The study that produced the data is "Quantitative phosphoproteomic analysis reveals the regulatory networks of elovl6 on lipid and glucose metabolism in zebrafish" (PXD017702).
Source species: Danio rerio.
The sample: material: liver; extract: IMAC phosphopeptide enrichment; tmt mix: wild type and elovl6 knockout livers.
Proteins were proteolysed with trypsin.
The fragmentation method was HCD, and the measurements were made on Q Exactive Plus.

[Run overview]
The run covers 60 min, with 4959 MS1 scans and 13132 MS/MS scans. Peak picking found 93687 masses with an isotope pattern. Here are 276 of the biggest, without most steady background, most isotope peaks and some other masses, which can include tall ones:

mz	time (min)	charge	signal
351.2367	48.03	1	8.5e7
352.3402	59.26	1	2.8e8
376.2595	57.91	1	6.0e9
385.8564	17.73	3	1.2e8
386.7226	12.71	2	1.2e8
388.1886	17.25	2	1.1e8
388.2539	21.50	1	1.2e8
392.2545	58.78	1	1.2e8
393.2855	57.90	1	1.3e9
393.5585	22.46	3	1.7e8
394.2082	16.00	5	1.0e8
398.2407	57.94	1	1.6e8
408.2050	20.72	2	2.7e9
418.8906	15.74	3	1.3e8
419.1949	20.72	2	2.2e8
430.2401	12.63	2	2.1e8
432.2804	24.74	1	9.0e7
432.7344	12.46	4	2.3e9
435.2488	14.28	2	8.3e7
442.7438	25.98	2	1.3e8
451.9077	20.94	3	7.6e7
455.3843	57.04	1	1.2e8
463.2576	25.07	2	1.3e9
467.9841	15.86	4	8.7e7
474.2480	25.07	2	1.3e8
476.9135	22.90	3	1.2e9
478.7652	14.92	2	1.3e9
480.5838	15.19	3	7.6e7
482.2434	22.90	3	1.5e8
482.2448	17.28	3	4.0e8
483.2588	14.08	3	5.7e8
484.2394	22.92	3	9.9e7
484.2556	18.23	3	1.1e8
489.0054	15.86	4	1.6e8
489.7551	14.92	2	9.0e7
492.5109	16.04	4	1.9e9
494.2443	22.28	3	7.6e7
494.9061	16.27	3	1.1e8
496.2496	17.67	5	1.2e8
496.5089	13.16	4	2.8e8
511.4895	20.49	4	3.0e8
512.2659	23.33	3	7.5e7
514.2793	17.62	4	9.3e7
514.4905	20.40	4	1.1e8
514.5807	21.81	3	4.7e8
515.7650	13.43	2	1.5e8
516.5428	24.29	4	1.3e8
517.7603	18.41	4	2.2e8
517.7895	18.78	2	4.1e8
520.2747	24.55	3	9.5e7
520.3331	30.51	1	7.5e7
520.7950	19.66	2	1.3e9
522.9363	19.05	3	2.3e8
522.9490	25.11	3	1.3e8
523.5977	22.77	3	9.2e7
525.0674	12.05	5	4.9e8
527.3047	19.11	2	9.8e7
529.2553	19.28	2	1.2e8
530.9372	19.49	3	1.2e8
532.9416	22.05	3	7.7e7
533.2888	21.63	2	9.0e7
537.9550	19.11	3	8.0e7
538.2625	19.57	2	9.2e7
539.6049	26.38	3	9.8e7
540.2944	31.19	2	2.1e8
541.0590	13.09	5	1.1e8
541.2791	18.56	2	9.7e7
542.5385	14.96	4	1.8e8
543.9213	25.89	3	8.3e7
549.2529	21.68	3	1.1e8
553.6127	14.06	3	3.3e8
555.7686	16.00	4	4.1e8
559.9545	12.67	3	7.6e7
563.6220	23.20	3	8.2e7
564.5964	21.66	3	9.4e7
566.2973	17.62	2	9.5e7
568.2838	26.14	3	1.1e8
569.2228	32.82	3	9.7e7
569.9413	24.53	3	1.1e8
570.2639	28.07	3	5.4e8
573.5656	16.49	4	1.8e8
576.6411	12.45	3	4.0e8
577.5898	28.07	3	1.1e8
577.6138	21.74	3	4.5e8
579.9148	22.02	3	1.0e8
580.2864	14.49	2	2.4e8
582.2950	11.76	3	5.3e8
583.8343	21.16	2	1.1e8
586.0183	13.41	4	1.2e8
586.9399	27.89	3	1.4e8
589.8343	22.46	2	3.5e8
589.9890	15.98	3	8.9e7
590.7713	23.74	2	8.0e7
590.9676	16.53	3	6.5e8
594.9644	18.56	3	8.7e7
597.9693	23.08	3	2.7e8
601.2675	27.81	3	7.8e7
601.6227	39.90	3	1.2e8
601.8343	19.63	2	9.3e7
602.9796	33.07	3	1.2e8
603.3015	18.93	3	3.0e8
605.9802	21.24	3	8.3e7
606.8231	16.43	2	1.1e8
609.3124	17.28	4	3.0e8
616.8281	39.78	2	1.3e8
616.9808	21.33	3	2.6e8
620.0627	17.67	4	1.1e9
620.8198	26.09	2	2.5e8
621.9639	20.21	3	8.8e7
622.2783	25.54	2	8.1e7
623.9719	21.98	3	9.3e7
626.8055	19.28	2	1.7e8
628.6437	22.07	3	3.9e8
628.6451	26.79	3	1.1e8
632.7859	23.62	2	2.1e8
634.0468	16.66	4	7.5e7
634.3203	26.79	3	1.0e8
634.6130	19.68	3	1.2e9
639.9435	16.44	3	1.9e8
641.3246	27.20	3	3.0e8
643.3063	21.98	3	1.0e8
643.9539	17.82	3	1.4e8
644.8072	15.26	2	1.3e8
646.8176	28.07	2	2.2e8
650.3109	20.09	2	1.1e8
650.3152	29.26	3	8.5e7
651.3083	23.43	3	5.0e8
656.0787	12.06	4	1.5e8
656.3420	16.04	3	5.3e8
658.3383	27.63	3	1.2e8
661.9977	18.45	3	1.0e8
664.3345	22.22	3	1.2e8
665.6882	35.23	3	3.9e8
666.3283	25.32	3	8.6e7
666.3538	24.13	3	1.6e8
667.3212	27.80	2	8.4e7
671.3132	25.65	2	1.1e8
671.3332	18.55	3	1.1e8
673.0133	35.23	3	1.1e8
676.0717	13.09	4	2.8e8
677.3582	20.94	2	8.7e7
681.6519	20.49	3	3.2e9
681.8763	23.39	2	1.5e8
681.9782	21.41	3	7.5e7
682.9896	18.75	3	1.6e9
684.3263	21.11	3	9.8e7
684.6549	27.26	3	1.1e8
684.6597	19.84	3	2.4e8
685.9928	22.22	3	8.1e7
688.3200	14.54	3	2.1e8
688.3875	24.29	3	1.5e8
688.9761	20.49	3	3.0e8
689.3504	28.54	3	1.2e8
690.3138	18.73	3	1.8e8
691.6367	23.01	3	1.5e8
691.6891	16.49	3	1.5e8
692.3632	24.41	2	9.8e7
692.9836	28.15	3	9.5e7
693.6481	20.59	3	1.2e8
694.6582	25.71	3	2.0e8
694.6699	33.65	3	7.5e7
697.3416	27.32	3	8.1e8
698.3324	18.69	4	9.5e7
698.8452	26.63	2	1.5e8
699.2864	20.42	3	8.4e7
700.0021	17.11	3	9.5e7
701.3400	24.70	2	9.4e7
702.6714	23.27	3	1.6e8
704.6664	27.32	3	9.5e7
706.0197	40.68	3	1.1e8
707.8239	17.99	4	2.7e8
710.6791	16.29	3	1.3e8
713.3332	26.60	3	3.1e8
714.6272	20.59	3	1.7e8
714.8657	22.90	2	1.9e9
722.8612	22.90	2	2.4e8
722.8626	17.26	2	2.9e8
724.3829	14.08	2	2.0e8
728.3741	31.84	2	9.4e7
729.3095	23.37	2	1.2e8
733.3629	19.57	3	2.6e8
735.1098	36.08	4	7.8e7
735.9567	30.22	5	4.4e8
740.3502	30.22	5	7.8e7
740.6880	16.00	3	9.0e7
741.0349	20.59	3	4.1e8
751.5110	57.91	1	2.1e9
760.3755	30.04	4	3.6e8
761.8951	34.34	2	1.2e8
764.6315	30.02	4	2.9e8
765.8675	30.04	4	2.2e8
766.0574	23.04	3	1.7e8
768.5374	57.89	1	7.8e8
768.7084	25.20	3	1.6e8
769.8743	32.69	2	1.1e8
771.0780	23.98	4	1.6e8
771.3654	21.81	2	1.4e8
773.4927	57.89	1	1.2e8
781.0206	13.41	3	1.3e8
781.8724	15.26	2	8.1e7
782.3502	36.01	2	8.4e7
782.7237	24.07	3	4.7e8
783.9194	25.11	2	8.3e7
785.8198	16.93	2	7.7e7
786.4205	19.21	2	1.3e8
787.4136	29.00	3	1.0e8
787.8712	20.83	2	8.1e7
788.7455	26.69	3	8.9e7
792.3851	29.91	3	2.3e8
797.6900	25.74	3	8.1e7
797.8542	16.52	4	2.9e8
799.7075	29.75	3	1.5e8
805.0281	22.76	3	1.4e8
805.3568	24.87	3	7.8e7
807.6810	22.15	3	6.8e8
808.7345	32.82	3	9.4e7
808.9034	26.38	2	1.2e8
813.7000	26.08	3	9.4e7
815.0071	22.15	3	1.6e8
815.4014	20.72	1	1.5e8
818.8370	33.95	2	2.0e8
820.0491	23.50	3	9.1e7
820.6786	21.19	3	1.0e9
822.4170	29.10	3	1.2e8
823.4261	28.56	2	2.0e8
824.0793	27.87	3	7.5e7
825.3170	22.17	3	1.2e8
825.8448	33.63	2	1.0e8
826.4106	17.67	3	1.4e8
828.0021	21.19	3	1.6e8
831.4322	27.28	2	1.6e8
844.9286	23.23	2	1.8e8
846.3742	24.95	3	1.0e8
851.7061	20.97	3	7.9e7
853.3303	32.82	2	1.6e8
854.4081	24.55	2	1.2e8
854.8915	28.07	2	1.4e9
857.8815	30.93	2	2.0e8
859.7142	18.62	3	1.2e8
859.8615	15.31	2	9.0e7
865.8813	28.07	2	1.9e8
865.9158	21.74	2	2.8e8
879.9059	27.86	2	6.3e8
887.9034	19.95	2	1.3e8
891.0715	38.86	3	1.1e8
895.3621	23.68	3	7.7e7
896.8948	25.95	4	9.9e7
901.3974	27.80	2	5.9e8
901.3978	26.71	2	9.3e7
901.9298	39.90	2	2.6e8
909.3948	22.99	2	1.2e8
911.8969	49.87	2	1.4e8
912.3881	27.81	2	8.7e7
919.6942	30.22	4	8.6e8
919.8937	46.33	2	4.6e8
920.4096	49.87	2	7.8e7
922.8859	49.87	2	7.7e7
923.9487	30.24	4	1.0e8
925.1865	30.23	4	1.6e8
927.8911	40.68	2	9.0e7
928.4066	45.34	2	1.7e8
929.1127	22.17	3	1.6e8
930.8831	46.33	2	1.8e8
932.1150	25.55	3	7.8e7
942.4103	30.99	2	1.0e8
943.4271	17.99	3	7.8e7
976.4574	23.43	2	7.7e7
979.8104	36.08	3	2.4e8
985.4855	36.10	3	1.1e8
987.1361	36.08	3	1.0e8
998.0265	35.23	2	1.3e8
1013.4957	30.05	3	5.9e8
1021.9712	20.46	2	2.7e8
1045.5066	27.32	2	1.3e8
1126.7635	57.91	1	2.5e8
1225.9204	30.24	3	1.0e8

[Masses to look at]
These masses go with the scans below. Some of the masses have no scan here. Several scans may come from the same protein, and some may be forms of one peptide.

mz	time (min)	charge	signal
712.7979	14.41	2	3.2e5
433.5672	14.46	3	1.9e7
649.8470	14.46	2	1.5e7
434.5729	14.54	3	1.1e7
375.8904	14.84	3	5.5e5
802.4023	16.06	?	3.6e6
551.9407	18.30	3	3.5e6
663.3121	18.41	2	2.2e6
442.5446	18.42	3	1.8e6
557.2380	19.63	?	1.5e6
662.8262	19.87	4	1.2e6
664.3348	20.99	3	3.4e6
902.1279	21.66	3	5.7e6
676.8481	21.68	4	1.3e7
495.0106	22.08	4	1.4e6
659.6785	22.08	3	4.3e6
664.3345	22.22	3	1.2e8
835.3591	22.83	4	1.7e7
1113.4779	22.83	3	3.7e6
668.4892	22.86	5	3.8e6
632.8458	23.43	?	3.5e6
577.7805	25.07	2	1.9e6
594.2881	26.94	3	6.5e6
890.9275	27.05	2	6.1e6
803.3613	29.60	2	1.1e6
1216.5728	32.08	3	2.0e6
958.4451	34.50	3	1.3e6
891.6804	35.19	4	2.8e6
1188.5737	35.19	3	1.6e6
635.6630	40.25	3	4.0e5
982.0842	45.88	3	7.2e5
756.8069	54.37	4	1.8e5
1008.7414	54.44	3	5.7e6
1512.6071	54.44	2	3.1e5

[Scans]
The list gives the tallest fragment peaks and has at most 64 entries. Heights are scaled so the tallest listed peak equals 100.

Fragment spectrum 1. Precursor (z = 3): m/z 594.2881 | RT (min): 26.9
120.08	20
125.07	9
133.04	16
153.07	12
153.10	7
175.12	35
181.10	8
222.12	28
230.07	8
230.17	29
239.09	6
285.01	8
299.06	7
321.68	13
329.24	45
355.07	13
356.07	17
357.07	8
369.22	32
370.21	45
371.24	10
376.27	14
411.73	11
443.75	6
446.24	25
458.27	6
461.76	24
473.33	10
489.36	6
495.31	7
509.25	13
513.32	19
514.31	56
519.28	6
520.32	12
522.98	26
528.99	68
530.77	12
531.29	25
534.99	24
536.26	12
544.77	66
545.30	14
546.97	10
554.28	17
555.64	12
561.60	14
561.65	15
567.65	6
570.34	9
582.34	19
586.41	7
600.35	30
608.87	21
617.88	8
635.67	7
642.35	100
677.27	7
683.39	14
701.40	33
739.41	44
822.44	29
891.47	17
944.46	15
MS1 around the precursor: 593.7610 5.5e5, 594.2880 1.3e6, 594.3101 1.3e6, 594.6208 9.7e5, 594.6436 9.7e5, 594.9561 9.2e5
Peak assignments: 175.12 (y1), 371.24 (y3), 458.27 (y4), 545.30 (y5), 642.35 (y6), 321.68 (y6^2), 739.41 (y7), 370.21 (y7^2), 329.24 (b1), 513.32 (b3), 600.35 (b4), 701.40 (b5), 822.44 (y8-H3PO4), 411.73 (y8-H3PO4^2), 495.31 (b3-H2O), 582.34 (b4-H2O), 683.39 (b5-H2O), 944.46 (b7-H3PO4), 133.04 (Imm-C(cam)), 230.17 (whole tag)
Top candidate: [TMT6plex]-VPSSTC[Carbamidomethyl]T[Phospho]PPSSPVR - confident

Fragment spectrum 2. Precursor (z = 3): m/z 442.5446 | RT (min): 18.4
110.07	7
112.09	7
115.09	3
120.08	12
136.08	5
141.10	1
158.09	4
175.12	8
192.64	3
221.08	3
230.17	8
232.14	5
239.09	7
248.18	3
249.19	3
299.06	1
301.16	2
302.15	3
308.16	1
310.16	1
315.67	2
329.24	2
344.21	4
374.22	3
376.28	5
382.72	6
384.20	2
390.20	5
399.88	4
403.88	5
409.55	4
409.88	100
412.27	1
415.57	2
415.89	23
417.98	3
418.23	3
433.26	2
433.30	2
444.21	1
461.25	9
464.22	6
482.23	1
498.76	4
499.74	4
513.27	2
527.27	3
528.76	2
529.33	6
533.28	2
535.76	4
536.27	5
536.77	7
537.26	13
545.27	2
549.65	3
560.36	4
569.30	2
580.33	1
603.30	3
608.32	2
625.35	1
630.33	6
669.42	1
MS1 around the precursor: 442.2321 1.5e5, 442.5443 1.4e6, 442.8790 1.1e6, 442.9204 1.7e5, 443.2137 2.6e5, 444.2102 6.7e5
Peak assignments: 175.12 (y1), 232.14 (y2), 374.22 (b2), 461.25 (b3), 608.32 (b4), 382.72 (b5^2), 158.09 (y1-NH3), 301.16 (y3-H3PO4), 464.22 (y4-H3PO4), 384.20 (y6-H3PO4^2), 498.76 (b7-H3PO4^2), 527.27 (b8-H3PO4^2), 433.26 (a3), 580.33 (a4), 409.88 (parent-H3PO4^3), 112.09 (Imm-R-NH3), 120.08 (Imm-F), 136.08 (Imm-Y), 230.17 (whole tag)
Top candidate: [TMT6plex]-GSSFRYS[Phospho]GR - confident

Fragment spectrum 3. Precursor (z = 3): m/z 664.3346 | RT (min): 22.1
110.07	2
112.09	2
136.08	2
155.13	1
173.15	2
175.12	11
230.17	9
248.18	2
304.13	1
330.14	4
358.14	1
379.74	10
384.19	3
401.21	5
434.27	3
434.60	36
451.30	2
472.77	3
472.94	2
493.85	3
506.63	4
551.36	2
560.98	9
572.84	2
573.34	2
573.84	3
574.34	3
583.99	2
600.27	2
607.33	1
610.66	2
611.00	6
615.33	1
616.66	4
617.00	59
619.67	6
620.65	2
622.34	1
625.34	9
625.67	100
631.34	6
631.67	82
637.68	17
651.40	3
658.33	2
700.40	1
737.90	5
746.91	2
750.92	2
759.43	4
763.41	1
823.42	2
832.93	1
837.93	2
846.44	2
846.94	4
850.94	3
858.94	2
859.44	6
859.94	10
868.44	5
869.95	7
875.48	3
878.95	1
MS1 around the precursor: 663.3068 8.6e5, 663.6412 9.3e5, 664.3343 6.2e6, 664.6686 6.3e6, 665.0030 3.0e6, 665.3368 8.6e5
Peak assignments: 175.12 (y1), 401.21 (y3), 379.74 (y4^2), 472.77 (y6^2), 651.40 (y7^2), 759.43 (y9^2), 506.63 (y9^3), 560.98 (y10^3), 384.19 (y3-NH3), 700.40 (y8-NH3^2), 750.92 (y9-NH3^2), 875.48 (y11-H3PO4^2), 746.91 (b9-H3PO4^2), 859.94 (b11-H3PO4^2), 631.67 (parent-H3PO4^3), 658.33 (parent-H2O^3), 574.34 (internal TDK[TMT6plex]), 112.09 (Imm-R-NH3), 136.08 (Imm-Y), 230.17 (whole tag)
Top candidate: [Acetyl]-TS[Phospho]YTDK[TMT6plex]GEK[TMT6plex]PER - likely; or [Acetyl]-T[Phospho]SYTDK[TMT6plex]GEK[TMT6plex]PER - unlikely; or [Acetyl]-TSYT[Phospho]DK[TMT6plex]GEK[TMT6plex]PER - unlikely

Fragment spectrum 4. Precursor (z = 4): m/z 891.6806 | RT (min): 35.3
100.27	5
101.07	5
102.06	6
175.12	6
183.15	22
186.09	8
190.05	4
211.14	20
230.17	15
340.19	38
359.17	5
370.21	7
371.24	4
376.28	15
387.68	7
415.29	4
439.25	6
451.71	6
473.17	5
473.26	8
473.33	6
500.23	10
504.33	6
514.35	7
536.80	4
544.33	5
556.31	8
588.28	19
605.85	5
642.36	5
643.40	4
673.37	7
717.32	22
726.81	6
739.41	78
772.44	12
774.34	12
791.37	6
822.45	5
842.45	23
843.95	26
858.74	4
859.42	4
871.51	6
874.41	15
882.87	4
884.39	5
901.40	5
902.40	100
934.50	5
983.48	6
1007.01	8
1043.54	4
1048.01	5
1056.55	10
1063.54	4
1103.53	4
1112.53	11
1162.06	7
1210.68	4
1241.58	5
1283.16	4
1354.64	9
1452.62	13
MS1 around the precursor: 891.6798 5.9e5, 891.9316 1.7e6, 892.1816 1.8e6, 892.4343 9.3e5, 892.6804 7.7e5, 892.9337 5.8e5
Compared with scan 1, the neutral mass is about 1782.85 Da heavier. The peaks in common include scan 1's y1, y3, y6, y7 and y7^2.
Peak assignments: 175.12 (y1), 371.24 (y3), 642.36 (y6), 739.41 (y7), 370.21 (y7^2), 1452.62 (y13), 726.81 (y13^2), 983.48 (y16^2), 1048.01 (y17^2), 1162.06 (y19^2), 473.26 (b3), 588.28 (b4), 717.32 (b5), 774.34 (b6), 902.40 (b7), 1241.58 (b10), 1007.01 (b15^2), 1056.55 (b16^2), 822.45 (y8-H3PO4), 451.71 (y8-H2O^2), 1354.64 (y13-H3PO4), 934.50 (y16-H3PO4^2), 1063.54 (y18-H3PO4^2), 1103.53 (y18-H2O^2), 884.39 (b7-H2O), 874.41 (a7), 183.15 (internal PL-CO), 186.09 (internal GQ), 211.14 (internal PL), 340.19 (internal PLE), 415.29 (internal GK[TMT6plex]), 439.25 (internal PLEV), 514.35 (internal GK[TMT6plex]V), 544.33 (internal EGK[TMT6plex]), 643.40 (internal EGK[TMT6plex]V), 673.37 (internal EEGK[TMT6plex]), 101.07 (Imm-Q), 102.06 (Imm-E), 230.17 (whole tag)
Top candidate: [TMT6plex]-GGEDEGQPLEVEEGK[TMT6plex]VPSSTC[Carbamidomethyl]T[Phospho]PPSSPVR - probable; or [TMT6plex]-GGEDEGQPLEVEEGK[TMT6plex]VPSS[Phospho]TC[Carbamidomethyl]TPPSSPVR - unlikely

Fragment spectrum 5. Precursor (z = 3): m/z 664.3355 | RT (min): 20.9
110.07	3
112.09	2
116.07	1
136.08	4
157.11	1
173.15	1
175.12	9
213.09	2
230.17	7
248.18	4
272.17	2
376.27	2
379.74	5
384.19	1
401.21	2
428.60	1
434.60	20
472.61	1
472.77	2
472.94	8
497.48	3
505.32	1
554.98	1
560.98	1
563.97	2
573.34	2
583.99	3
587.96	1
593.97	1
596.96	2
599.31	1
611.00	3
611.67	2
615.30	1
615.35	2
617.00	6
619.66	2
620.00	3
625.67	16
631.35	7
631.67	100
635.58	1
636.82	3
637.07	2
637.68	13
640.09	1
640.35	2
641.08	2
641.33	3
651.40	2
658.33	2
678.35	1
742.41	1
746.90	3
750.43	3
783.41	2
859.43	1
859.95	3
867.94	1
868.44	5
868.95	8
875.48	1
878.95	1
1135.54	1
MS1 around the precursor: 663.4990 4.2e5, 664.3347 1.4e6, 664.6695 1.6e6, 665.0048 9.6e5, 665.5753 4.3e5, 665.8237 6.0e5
Peak assignments: 175.12 (y1), 401.21 (y3), 379.74 (y4^2), 472.77 (y6^2), 651.40 (y7^2), 157.11 (y1-H2O), 384.19 (y3-NH3), 750.43 (y9-H3PO4^2), 875.48 (y11-H3PO4^2), 213.09 (b2-H2O), 1135.54 (b8-H3PO4), 746.90 (b9-H3PO4^2), 859.95 (b11-H3PO4^2), 116.07 (a1), 631.67 (parent-H3PO4^3), 658.33 (parent-H2O^3), 112.09 (Imm-R-NH3), 136.08 (Imm-Y), 230.17 (whole tag)
Top candidate: [Acetyl]-TSYT[Phospho]DK[TMT6plex]GEK[TMT6plex]PER - likely; or [Acetyl]-TS[Phospho]YTDK[TMT6plex]GEK[TMT6plex]PER - unlikely

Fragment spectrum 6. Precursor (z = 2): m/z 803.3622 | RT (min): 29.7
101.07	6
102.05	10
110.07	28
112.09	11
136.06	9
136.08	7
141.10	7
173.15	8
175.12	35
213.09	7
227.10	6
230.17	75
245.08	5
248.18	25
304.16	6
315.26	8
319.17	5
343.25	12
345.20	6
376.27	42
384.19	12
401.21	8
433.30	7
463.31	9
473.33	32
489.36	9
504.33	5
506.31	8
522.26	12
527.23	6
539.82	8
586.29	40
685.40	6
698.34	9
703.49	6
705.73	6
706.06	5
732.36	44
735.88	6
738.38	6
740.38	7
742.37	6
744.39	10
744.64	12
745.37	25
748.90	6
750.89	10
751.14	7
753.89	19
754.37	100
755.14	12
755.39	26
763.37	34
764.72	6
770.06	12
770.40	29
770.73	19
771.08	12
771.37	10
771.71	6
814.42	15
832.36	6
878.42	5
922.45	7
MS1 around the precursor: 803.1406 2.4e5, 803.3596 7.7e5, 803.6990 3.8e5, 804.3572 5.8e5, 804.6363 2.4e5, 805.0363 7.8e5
Peak assignments: 175.12 (y1), 304.16 (y2), 401.21 (y3), 586.29 (y5), 832.36 (y7), 343.25 (b1), 506.31 (b2), 384.19 (y3-NH3), 922.45 (b6-H3PO4), 315.26 (a1), 754.37 (parent-H3PO4^2), 101.07 (Imm-Q), 102.05 (Imm-E), 112.09 (Imm-R-NH3), 136.08 (Imm-Y), 230.17 (whole tag)
Top candidate: [TMT6plex]-LYTS[Phospho]MDGQPER - possible; or [TMT6plex]-LYT[Phospho]SMDGQPER - unlikely

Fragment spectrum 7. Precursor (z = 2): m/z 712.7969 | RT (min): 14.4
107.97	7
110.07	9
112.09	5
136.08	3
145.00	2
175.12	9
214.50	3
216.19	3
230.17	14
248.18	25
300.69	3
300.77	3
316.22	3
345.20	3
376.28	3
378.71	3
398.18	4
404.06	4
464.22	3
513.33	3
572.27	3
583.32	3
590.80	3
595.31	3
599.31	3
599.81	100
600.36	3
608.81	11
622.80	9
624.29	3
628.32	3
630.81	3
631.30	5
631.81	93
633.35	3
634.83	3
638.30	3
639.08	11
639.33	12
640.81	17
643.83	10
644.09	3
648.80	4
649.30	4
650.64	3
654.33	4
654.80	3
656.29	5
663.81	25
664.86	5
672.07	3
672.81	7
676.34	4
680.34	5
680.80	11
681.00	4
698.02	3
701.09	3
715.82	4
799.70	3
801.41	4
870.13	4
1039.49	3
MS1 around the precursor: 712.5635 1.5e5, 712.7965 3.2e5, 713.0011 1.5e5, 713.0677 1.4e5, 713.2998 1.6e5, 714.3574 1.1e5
Peak assignments: -
Top candidate: no reliable match

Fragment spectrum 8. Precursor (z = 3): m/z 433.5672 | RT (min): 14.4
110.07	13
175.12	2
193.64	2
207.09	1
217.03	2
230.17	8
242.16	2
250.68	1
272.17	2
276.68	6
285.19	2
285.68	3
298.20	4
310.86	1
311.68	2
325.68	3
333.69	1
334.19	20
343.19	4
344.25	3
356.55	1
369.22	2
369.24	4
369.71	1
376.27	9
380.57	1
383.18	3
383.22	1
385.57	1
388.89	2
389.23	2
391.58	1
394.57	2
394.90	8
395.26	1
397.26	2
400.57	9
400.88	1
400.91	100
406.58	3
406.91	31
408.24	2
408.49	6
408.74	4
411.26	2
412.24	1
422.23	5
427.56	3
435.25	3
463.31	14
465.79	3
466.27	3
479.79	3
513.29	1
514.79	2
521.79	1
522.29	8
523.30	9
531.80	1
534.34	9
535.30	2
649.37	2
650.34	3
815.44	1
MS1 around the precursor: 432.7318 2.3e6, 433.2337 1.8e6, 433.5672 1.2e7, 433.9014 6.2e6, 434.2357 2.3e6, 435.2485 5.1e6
Peak assignments: 376.27 (y1), 463.31 (y2), 534.34 (y3), 649.37 (y4), 193.64 (b1^2), 242.16 (b2^2), 383.18 (b4^2), 815.44 (y6-H3PO4), 276.68 (b3-H3PO4^2), 334.19 (b4-H3PO4^2), 369.71 (b5-H3PO4^2), 400.91 (parent-H3PO4^3), 427.56 (parent-H2O^3), 230.17 (whole tag)
Top candidate: [TMT6plex]-RPS[Phospho]DASK[TMT6plex] - confident

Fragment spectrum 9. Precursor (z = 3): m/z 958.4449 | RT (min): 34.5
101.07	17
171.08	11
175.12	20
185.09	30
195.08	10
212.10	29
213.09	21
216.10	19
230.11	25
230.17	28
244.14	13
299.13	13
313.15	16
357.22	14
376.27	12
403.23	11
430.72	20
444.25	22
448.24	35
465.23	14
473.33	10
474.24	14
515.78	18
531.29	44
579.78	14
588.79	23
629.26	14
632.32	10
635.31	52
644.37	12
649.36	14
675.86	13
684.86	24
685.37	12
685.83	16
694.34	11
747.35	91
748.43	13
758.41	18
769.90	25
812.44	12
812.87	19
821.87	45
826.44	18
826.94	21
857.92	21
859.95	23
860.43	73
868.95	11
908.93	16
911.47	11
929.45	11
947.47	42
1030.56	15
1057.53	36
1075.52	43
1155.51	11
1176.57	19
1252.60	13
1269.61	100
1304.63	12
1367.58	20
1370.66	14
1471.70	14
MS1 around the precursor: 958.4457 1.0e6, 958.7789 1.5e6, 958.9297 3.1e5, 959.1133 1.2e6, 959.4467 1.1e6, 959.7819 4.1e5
Peak assignments: -
Top candidate: not identified

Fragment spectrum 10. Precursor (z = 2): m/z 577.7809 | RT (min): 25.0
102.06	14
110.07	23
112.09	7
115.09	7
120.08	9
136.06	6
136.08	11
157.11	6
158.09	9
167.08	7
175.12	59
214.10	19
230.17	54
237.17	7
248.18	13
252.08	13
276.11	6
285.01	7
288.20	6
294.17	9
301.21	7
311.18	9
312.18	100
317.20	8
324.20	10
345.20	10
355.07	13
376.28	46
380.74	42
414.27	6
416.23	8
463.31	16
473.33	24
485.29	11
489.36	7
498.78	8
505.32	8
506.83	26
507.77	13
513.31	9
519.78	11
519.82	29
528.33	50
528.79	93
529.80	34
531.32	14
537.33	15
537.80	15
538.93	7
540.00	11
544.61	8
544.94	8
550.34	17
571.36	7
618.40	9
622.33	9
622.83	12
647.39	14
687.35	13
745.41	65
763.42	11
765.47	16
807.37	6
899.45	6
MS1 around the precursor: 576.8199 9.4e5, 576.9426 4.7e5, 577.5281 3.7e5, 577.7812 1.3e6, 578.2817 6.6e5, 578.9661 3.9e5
Peak assignments: 175.12 (y1), 312.18 (y2), 301.21 (b1), 157.11 (y1-H2O), 158.09 (y1-NH3), 294.17 (y2-H2O), 745.41 (b5-H3PO4), 528.79 (parent-H3PO4^2), 110.07 (Imm-H), 112.09 (Imm-R-NH3), 120.08 (Imm-F), 230.17 (whole tag)
Top candidate: [TMT6plex]-ALS[Phospho]FDHR - unlikely

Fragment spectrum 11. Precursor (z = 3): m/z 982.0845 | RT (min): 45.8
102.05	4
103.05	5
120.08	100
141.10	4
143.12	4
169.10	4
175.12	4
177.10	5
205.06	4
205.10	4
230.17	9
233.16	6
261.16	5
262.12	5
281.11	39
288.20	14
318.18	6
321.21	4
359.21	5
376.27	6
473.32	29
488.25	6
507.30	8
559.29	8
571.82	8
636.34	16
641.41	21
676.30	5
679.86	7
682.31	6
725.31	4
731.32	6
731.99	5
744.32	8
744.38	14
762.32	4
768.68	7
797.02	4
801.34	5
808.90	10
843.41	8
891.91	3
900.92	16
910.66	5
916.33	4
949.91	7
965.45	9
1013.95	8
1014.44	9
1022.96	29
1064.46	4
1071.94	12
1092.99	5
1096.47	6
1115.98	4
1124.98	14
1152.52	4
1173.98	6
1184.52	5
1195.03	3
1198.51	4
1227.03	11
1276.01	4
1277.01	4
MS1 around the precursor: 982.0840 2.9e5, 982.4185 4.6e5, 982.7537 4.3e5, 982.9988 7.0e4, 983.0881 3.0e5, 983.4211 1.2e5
Peak assignments: 281.11 (y2), 359.21 (b1), 488.25 (b2), 559.29 (b3), 507.30 (b5^2), 571.82 (b6^2), 636.34 (b7^2), 679.86 (b8^2), 744.38 (b9^2), 808.90 (b10^2), 949.91 (b12^2), 1014.44 (b13^2), 1071.94 (b14^2), 1173.98 (b16^2), 1276.01 (b18^2), 843.41 (b11-H3PO4^2), 900.92 (b12-H3PO4^2), 965.45 (b13-H3PO4^2), 1022.96 (b14-H3PO4^2), 1096.47 (b15-H3PO4^2), 1124.98 (b16-H3PO4^2), 1198.51 (b17-H3PO4^2), 1227.03 (b18-H3PO4^2), 141.10 (internal AP-CO), 169.10 (internal AP), 177.10 (internal GF-CO), 205.06 (internal M[Oxidation]G), 205.10 (internal GF), 233.16 (internal LF-CO), 261.16 (internal LF), 262.12 (internal GFG), 318.18 (internal FGL), 102.05 (Imm-E), 120.08 (Imm-F), 230.17 (whole tag)
Top candidate: [TMT6plex]-EEAPK[TMT6plex]EESEES[Phospho]DEDM[Oxidation]GFGLFD - confident

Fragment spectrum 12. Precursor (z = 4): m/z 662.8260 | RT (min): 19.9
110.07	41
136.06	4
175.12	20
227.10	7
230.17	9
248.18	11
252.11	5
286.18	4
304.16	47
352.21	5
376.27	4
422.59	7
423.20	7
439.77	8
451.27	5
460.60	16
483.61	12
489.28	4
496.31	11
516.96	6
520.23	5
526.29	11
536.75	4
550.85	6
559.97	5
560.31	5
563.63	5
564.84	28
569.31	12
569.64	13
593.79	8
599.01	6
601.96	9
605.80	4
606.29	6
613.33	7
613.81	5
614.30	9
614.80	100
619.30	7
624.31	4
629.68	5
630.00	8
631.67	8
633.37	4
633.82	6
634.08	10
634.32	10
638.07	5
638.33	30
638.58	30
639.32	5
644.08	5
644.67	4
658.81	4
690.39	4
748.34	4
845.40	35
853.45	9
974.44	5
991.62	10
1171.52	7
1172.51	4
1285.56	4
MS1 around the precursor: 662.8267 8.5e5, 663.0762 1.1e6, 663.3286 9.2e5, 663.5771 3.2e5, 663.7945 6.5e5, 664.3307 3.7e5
Peak assignments: 175.12 (y1), 304.16 (y2), 520.23 (y4), 619.30 (y5), 748.34 (y6), 845.40 (y7), 423.20 (y7^2), 974.44 (y8), 286.18 (b3^2), 439.77 (b6^2), 991.62 (b7), 496.31 (b7^2), 564.84 (b8^2), 633.37 (b9^2), 422.59 (b9^3), 690.39 (b10^2), 460.60 (b10^3), 601.96 (b13^3), 252.11 (y4-NH3^2), 1171.52 (y10-H3PO4), 1285.56 (y11-H3PO4), 853.45 (b13-H3PO4^2), 638.33 (parent-H3PO4^4), 227.10 (internal EP), 110.07 (Imm-H), 230.17 (whole tag), 638.58 (parent-H3PO4^4+i)
Top candidate: [TMT6plex]-RGQPPLLHHNS[Phospho]QEPEVTDER - confident

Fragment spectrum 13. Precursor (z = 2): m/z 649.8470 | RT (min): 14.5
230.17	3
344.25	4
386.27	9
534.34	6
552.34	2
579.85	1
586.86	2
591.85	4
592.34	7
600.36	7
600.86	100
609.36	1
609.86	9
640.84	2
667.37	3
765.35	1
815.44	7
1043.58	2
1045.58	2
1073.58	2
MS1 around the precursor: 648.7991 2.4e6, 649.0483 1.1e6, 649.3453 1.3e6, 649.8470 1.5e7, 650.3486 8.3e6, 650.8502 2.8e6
Peak assignments: 534.34 (y3), 386.27 (b1), 765.35 (b4), 815.44 (y6-H3PO4), 552.34 (b3-H3PO4), 667.37 (b4-H3PO4), 600.86 (parent-H3PO4^2), 640.84 (parent-H2O^2), 230.17 (whole tag)
Top candidate: [TMT6plex]-RPS[Phospho]DASK[TMT6plex] - confident

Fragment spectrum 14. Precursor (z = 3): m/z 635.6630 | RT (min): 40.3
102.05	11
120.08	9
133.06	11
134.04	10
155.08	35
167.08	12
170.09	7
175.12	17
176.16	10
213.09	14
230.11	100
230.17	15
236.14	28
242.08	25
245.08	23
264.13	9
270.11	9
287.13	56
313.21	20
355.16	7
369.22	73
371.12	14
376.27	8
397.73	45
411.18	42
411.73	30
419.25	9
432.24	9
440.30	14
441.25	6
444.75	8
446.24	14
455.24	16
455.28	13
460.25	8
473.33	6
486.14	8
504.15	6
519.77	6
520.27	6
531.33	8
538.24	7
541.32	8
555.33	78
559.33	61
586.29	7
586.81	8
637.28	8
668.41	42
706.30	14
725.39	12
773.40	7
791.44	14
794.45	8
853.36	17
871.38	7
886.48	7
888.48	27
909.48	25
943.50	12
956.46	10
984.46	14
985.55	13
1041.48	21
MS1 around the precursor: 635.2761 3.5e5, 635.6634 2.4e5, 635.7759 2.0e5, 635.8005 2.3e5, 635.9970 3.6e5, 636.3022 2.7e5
Peak assignments: 175.12 (y1), 369.22 (y3), 791.44 (y7), 888.48 (y8), 444.75 (y8^2), 985.55 (y9), 446.24 (b2), 559.33 (b3), 541.32 (b3-H2O), 531.33 (a3), 520.27 (internal PPIPD), 102.05 (Imm-E), 230.17 (whole tag)
Top candidate: [TMT6plex]-ESIPS[Phospho]PPPPIPDPPR - confident

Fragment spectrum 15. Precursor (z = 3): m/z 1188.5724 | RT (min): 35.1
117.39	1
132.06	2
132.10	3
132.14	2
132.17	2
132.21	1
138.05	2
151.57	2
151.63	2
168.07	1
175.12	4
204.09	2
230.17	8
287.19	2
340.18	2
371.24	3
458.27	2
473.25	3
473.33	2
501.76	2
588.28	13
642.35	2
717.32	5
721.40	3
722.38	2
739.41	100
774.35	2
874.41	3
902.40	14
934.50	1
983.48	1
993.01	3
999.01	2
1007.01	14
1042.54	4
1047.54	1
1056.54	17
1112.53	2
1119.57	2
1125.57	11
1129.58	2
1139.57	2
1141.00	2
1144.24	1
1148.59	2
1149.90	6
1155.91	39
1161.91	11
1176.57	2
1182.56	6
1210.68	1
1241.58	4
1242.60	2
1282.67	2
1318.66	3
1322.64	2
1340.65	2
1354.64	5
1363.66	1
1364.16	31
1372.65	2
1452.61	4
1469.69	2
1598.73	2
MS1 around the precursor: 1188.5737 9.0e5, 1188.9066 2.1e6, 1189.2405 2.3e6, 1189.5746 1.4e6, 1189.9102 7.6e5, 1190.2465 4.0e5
Same neutral mass as scan 4, at another charge and at about the same time. Recurring here: scan 4's b15^2, b16^2, y1, y3, y6, y7, y13 and y16^2.
Peak assignments: 175.12 (y1), 371.24 (y3), 458.27 (y4), 642.35 (y6), 739.41 (y7), 1452.61 (y13), 983.48 (y16^2), 287.19 (b1), 473.25 (b3), 588.28 (b4), 717.32 (b5), 774.35 (b6), 902.40 (b7), 1112.53 (b9), 1241.58 (b10), 1340.65 (b11), 1469.69 (b12), 1598.73 (b13), 1007.01 (b15^2), 1056.54 (b16^2), 1148.59 (b18^2), 1322.64 (b21^2), 721.40 (y7-H2O), 722.38 (y7-NH3), 1354.64 (y13-H3PO4), 934.50 (y16-H3PO4^2), 999.01 (y17-H3PO4^2), 1282.67 (y22-H3PO4^2), 1047.54 (b16-H2O^2), 1139.57 (b18-H2O^2), 1364.16 (b22-H3PO4^2), 874.41 (a7), 1155.91 (parent-H3PO4^3), 1182.56 (parent-H2O^3), 340.18 (internal PLE), 230.17 (whole tag)
Top candidate: [TMT6plex]-GGEDEGQPLEVEEGK[TMT6plex]VPSSTC[Carbamidomethyl]T[Phospho]PPSSPVR - possible; or [TMT6plex]-GGEDEGQPLEVEEGK[TMT6plex]VPSS[Phospho]TC[Carbamidomethyl]TPPSSPVR - unlikely; or [TMT6plex]-GGEDEGQPLEVEEGK[TMT6plex]VPS[Phospho]STC[Carbamidomethyl]TPPSSPVR - unlikely; or [TMT6plex]-GGEDEGQPLEVEEGK[TMT6plex]VPSST[Phospho]C[Carbamidomethyl]TPPSSPVR - unlikely

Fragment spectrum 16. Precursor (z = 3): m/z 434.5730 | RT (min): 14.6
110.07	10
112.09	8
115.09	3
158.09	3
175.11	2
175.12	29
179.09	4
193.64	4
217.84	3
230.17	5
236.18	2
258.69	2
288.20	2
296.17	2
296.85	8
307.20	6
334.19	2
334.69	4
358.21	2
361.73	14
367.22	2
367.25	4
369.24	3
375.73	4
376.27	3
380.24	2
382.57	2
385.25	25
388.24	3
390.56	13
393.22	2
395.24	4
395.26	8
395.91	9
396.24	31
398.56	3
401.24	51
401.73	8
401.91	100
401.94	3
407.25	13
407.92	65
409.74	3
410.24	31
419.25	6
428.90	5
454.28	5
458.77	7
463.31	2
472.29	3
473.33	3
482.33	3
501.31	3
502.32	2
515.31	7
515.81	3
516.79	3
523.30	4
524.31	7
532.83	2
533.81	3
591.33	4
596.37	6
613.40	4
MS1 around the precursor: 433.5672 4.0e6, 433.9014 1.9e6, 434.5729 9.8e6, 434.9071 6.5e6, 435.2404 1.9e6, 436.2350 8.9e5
Peak assignments: 175.12 (y1), 288.20 (y2), 385.25 (y3), 193.64 (b1^2), 613.40 (b3), 307.20 (b3^2), 375.73 (b4^2), 158.09 (y1-NH3), 367.25 (y3-H2O), 454.28 (y4-H3PO4), 591.33 (y5-H3PO4), 296.17 (y5-H3PO4^2), 482.33 (b2-NH3), 596.37 (b3-NH3), 367.22 (b4-NH3^2), 410.24 (b5-H3PO4^2), 458.77 (b6-H3PO4^2), 515.31 (b7-H3PO4^2), 401.91 (parent-H3PO4^3), 428.90 (parent-NH3^3), 110.07 (Imm-H), 112.09 (Imm-R-NH3), 230.17 (whole tag)
Top candidate: [TMT6plex]-RLNHS[Phospho]PLR - confident

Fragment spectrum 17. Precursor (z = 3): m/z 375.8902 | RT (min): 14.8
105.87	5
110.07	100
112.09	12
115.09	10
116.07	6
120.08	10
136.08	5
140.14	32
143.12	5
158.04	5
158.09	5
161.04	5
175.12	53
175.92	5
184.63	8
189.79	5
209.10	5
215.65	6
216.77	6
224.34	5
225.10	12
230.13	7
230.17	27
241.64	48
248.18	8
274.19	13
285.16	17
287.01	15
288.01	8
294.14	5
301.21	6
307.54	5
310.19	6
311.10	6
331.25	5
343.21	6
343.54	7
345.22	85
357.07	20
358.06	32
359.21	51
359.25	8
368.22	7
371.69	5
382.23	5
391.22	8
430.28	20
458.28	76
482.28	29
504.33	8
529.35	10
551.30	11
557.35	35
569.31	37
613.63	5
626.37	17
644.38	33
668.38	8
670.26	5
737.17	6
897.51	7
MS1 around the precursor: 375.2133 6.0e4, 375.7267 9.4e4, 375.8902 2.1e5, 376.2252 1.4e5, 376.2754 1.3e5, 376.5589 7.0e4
Peak assignments: 175.12 (y1), 274.19 (y2), 345.22 (y3), 482.28 (y4), 241.64 (y4^2), 569.31 (y5), 285.16 (y5^2), 668.38 (y6), 359.21 (b1), 458.28 (b2), 557.35 (b3), 644.38 (b4), 391.22 (b5^2), 158.09 (y1-NH3), 551.30 (y5-H2O), 626.37 (b4-H2O), 430.28 (a2), 529.35 (a3), 209.10 (internal HA), 225.10 (internal SH), 110.07 (Imm-H), 112.09 (Imm-R-NH3), 230.17 (whole tag)
Top candidate: [TMT6plex]-EVVSHAVR - confident

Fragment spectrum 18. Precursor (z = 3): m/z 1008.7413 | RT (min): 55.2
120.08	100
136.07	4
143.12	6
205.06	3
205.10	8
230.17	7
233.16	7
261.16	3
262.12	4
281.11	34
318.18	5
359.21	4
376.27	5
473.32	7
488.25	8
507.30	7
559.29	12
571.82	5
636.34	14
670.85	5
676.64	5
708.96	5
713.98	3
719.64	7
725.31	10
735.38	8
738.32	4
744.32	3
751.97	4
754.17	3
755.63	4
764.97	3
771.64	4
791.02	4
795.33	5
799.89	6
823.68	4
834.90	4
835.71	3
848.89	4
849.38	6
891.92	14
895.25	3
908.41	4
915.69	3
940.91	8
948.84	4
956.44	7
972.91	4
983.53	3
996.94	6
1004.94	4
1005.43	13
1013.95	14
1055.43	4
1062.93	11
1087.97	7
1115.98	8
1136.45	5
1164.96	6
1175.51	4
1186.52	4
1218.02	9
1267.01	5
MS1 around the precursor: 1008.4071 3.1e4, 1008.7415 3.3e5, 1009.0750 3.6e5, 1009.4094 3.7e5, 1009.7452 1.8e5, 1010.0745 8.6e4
Relative to scan 11, this peptide measures about 79.97 Da heavier. The peaks in common include that scan's b1, b2, b3, b5^2, b6^2, b7^2 and y2. Moved by the same mass, divided by the ion's charge: that scan's b10^2 to 848.89.
Peak assignments: 281.11 (y2), 359.21 (b1), 488.25 (b2), 559.29 (b3), 507.30 (b5^2), 571.82 (b6^2), 636.34 (b7^2), 848.89 (b10^2), 670.85 (b8-H3PO4^2), 735.38 (b9-H3PO4^2), 799.89 (b10-H3PO4^2), 940.91 (b12-H3PO4^2), 1005.43 (b13-H3PO4^2), 1062.93 (b14-H3PO4^2), 1136.45 (b15-H3PO4^2), 1164.96 (b16-H3PO4^2), 1267.01 (b18-H3PO4^2), 205.06 (internal M[Oxidation]G), 205.10 (internal GF), 233.16 (internal LF-CO), 261.16 (internal LF), 262.12 (internal GFG), 318.18 (internal FGL), 120.08 (Imm-F), 230.17 (whole tag), 849.38 (b10^2+i)
Top candidate: [TMT6plex]-EEAPK[TMT6plex]EES[Phospho]EES[Phospho]DEDM[Oxidation]GFGLFD - confident

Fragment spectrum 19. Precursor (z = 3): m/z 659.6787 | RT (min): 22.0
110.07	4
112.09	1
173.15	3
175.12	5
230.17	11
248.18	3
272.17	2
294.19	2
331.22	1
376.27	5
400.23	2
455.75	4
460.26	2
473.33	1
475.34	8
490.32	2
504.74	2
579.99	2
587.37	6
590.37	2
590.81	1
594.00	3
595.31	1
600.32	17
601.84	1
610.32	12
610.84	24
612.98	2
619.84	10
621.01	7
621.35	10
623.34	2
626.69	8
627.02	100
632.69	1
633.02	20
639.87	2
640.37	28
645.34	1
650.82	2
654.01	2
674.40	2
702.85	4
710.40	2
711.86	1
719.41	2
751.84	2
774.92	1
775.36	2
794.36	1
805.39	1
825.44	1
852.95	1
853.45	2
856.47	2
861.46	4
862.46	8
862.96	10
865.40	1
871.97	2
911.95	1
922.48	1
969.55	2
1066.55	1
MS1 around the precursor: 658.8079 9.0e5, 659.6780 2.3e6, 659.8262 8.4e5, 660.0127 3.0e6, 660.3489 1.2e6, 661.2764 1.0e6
Peak assignments: 376.27 (y1), 475.34 (y2), 590.37 (y3), 719.41 (y4), 856.47 (y5), 969.55 (y6), 640.37 (y9^2), 331.22 (b1), 460.26 (b2), 504.74 (b7^2), 751.84 (b11^2), 710.40 (y11-H3PO4^2), 774.92 (y12-H3PO4^2), 600.32 (b4-H3PO4), 455.75 (b7-H3PO4^2), 645.34 (b10-H3PO4^2), 702.85 (b11-H3PO4^2), 627.02 (parent-H3PO4^3), 654.01 (parent-NH3^3), 110.07 (Imm-H), 112.09 (Imm-R-NH3), 230.17 (whole tag)
Top candidate: [TMT6plex]-TEAS[Phospho]PGRLHEDVK[TMT6plex] - confident

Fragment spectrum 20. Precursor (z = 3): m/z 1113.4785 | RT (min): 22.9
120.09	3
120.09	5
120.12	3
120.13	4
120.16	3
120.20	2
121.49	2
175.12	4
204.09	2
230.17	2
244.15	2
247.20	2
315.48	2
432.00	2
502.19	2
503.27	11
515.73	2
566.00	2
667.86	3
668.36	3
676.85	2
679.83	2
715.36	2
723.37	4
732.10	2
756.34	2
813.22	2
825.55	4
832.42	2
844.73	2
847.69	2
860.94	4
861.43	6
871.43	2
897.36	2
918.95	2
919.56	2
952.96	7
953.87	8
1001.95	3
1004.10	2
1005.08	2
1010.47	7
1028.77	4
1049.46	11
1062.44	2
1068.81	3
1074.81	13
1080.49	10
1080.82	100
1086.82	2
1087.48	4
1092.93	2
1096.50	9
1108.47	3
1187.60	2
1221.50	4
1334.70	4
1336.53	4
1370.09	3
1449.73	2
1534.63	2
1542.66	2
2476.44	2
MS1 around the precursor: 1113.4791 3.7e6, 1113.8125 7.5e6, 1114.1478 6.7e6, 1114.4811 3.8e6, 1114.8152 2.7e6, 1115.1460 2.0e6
Peak assignments: 175.12 (y1), 825.55 (y5), 1334.70 (y9), 667.86 (y9^2), 1449.73 (y10), 860.94 (y12^2), 1001.95 (y14^2), 503.27 (b3), 1049.46 (b9), 1221.50 (b11), 1336.53 (b12), 952.96 (y14-H3PO4^2), 1010.47 (y15-H3PO4^2), 1096.50 (y17-H3PO4^2), 953.87 (b17-H3PO4^2), 1080.82 (parent-H3PO4^3), 502.19 (internal DRDD), 230.17 (whole tag), 668.36 (y9^2+i), 861.43 (y12^2+i)
Top candidate: [TMT6plex]-SADGSSAEDGDDS[Phospho]DRDDGEYC[Carbamidomethyl]PPVK[TMT6plex]R - probable

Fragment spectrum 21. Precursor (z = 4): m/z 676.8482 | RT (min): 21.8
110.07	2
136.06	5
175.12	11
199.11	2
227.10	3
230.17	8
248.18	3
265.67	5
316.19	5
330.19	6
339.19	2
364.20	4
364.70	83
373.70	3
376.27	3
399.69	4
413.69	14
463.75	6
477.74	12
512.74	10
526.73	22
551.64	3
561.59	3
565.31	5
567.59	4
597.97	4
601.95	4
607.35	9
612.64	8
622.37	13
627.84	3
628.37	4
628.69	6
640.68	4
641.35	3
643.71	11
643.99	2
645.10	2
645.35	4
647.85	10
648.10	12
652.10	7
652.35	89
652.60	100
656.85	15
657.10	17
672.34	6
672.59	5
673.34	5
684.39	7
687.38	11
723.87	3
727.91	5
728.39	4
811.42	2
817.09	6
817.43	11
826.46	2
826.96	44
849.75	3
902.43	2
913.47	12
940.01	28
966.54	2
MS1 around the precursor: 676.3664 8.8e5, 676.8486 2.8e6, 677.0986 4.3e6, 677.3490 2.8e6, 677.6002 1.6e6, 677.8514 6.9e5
Peak assignments: 175.12 (y1), 687.38 (y6), 913.47 (y8), 684.39 (y10^2), 727.91 (y11^2), 826.96 (y13^2), 551.64 (y13^3), 940.01 (y15^2), 265.67 (b3^2), 330.19 (b4^2), 413.69 (b5^2), 526.73 (b7^2), 597.97 (b12^3), 673.34 (b14^3), 728.39 (b5-H3PO4), 364.70 (b5-H3PO4^2), 477.74 (b7-H3PO4^2), 652.35 (parent-H3PO4^4), 672.34 (parent-H2O^4), 672.59 (parent-NH3^4), 199.11 (internal PT), 227.10 (internal PE), 230.17 (whole tag), 652.60 (parent-H3PO4^4+i)
Top candidate: [TMT6plex]-SGRES[Phospho]PEPTSPK[TMT6plex]PEPTSNIR - probable

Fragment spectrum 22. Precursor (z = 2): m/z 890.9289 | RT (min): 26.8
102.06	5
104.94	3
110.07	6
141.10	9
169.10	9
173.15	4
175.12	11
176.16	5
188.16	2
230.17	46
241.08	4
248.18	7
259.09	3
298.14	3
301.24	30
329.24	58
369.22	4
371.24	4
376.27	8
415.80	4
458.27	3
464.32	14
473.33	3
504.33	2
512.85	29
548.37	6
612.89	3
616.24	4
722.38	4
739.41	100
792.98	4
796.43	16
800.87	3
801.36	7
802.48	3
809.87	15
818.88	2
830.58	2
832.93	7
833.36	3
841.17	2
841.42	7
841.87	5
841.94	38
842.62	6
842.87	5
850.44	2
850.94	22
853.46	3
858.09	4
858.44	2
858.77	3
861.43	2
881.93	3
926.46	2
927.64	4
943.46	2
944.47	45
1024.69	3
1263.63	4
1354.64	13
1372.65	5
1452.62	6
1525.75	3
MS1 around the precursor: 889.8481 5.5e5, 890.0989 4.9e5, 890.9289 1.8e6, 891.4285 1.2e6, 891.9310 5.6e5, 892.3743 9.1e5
The same neutral mass as scan 1, at another charge and at about the same time. The peaks in common include scan 1's b1, y1, y3, y4 and y7.
Peak assignments: 175.12 (y1), 371.24 (y3), 458.27 (y4), 739.41 (y7), 1452.62 (y13), 329.24 (b1), 861.43 (b6), 722.38 (y7-NH3), 1354.64 (y13-H3PO4), 944.47 (b7-H3PO4), 301.24 (a1), 841.94 (parent-H3PO4^2), 881.93 (parent-H2O^2), 230.17 (whole tag)
Top candidate: [TMT6plex]-VPSSTC[Carbamidomethyl]T[Phospho]PPSSPVR - probable

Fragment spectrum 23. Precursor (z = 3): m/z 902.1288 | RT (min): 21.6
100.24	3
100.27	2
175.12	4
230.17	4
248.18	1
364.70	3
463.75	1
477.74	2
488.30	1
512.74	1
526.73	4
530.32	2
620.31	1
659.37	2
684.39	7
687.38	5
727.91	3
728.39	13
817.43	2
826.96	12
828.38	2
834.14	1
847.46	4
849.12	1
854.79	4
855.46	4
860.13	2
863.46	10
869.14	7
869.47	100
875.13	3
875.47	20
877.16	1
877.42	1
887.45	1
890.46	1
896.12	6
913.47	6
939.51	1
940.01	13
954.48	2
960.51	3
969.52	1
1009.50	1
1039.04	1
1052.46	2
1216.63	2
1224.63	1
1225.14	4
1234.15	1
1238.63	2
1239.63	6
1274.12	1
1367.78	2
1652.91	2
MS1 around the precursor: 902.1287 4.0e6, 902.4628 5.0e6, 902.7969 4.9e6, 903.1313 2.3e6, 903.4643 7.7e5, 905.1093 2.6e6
The same neutral mass as scan 21, in a different charge state and at about the same time. Recurring here: that scan's b7^2, y1, y6, y8, y10^2, y11^2, y13^2 and y15^2.
Peak assignments: 175.12 (y1), 687.38 (y6), 913.47 (y8), 1367.78 (y10), 684.39 (y10^2), 727.91 (y11^2), 1652.91 (y13), 826.96 (y13^2), 940.01 (y15^2), 530.32 (b3), 659.37 (b4), 1052.46 (b7), 526.73 (b7^2), 1009.50 (b14^2), 1039.04 (y17-H3PO4^2), 728.39 (b5-H3PO4), 364.70 (b5-H3PO4^2), 954.48 (b7-H3PO4), 477.74 (b7-H3PO4^2), 620.31 (b10-H3PO4^2), 847.46 (b12-H3PO4^2), 887.45 (b12-H2O^2), 960.51 (b14-H3PO4^2), 1216.63 (b19-H3PO4^2), 869.47 (parent-H3PO4^3), 896.12 (parent-H2O^3), 230.17 (whole tag)
Top candidate: [TMT6plex]-SGRES[Phospho]PEPTSPK[TMT6plex]PEPTSNIR - probable

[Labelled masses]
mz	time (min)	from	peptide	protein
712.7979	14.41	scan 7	unassigned	-
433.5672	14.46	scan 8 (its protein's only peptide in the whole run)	[TMT6plex]-RPS[Phospho]DASK[TMT6plex]	arcn1a (rests on one peptide)
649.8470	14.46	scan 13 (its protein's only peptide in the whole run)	[TMT6plex]-RPS[Phospho]DASK[TMT6plex]	arcn1a (rests on one peptide)
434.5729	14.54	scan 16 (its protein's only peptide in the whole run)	[TMT6plex]-RLNHS[Phospho]PLR	prpf4ba (rests on one peptide)
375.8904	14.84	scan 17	[TMT6plex]-EVVSHAVR	hpd
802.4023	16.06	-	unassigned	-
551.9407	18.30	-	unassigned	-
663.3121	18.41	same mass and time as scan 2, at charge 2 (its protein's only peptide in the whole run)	[TMT6plex]-GSSFRYS[Phospho]GR	farp2 (rests on one peptide)
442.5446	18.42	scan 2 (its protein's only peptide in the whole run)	[TMT6plex]-GSSFRYS[Phospho]GR	farp2 (rests on one peptide)
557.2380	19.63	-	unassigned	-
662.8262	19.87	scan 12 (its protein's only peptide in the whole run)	[TMT6plex]-RGQPPLLHHNS[Phospho]QEPEVTDER	carmil1 (rests on one peptide)
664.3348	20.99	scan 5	[Acetyl]-TSYT[Phospho]DK[TMT6plex]GEK[TMT6plex]PER (site uncertain)	hpd
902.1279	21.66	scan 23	[TMT6plex]-SGRES[Phospho]PEPTSPK[TMT6plex]PEPTSNIR	myo15b
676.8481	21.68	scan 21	[TMT6plex]-SGRES[Phospho]PEPTSPK[TMT6plex]PEPTSNIR	myo15b
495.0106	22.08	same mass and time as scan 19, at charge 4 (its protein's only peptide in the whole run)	[TMT6plex]-TEAS[Phospho]PGRLHEDVK[TMT6plex]	rsrp1 (rests on one peptide)
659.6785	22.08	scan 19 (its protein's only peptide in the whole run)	[TMT6plex]-TEAS[Phospho]PGRLHEDVK[TMT6plex]	rsrp1 (rests on one peptide)
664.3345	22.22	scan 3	[Acetyl]-TS[Phospho]YTDK[TMT6plex]GEK[TMT6plex]PER (site uncertain)	hpd
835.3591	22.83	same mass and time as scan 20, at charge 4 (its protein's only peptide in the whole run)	[TMT6plex]-SADGSSAEDGDDS[Phospho]DRDDGEYC[Carbamidomethyl]PPVK[TMT6plex]R	ranbp3b (rests on one peptide)
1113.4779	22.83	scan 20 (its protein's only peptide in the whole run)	[TMT6plex]-SADGSSAEDGDDS[Phospho]DRDDGEYC[Carbamidomethyl]PPVK[TMT6plex]R	ranbp3b (rests on one peptide)
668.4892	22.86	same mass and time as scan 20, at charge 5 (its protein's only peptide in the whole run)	[TMT6plex]-SADGSSAEDGDDS[Phospho]DRDDGEYC[Carbamidomethyl]PPVK[TMT6plex]R	ranbp3b (rests on one peptide)
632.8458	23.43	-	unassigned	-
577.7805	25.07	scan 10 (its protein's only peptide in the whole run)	[TMT6plex]-ALS[Phospho]FDHR (only a guess)	prkceb, if the peptide is right (rests on one peptide)
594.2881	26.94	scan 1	[TMT6plex]-VPSSTC[Carbamidomethyl]T[Phospho]PPSSPVR	add1
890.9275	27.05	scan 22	[TMT6plex]-VPSSTC[Carbamidomethyl]T[Phospho]PPSSPVR	add1
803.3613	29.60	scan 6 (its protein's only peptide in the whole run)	[TMT6plex]-LYTS[Phospho]MDGQPER (site uncertain)	rap1gap2b (rests on one peptide)
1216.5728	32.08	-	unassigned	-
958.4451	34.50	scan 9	unassigned	-
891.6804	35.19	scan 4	[TMT6plex]-GGEDEGQPLEVEEGK[TMT6plex]VPSSTC[Carbamidomethyl]T[Phospho]PPSSPVR (site uncertain)	a variant or close relative of add1
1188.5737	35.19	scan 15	[TMT6plex]-GGEDEGQPLEVEEGK[TMT6plex]VPSSTC[Carbamidomethyl]T[Phospho]PPSSPVR (site uncertain)	a variant or close relative of add1
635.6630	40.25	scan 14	[TMT6plex]-ESIPS[Phospho]PPPPIPDPPR	myo15b
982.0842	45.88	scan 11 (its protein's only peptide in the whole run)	[TMT6plex]-EEAPK[TMT6plex]EESEES[Phospho]DEDM[Oxidation]GFGLFD	rplp0 (rests on one peptide)
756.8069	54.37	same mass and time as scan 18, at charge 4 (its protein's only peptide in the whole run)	[TMT6plex]-EEAPK[TMT6plex]EES[Phospho]EES[Phospho]DEDM[Oxidation]GFGLFD	rplp0 (rests on one peptide)
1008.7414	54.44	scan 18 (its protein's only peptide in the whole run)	[TMT6plex]-EEAPK[TMT6plex]EES[Phospho]EES[Phospho]DEDM[Oxidation]GFGLFD	rplp0 (rests on one peptide)
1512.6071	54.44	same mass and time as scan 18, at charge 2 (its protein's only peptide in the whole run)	[TMT6plex]-EEAPK[TMT6plex]EES[Phospho]EES[Phospho]DEDM[Oxidation]GFGLFD	rplp0 (rests on one peptide)

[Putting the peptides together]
- Scans 1, 4, 15 and 22: 2 peptides of Alpha-adducin (add1, A0A8M9PQG8) or of its close relatives.
- Scans 3, 5 and 17: 2 peptides of 4-hydroxyphenylpyruvate dioxygenase (hpd, Q6TGZ5). These scans cover residues 2-13 and 56-63 of its 397 residues.
- Scans 14, 21 and 23: 2 peptides of Myosin XVB isoform X1 (myo15b, A0AC58GYF1). These scans cover residues 2200-2219 and 2320-2334 of its 3191 residues.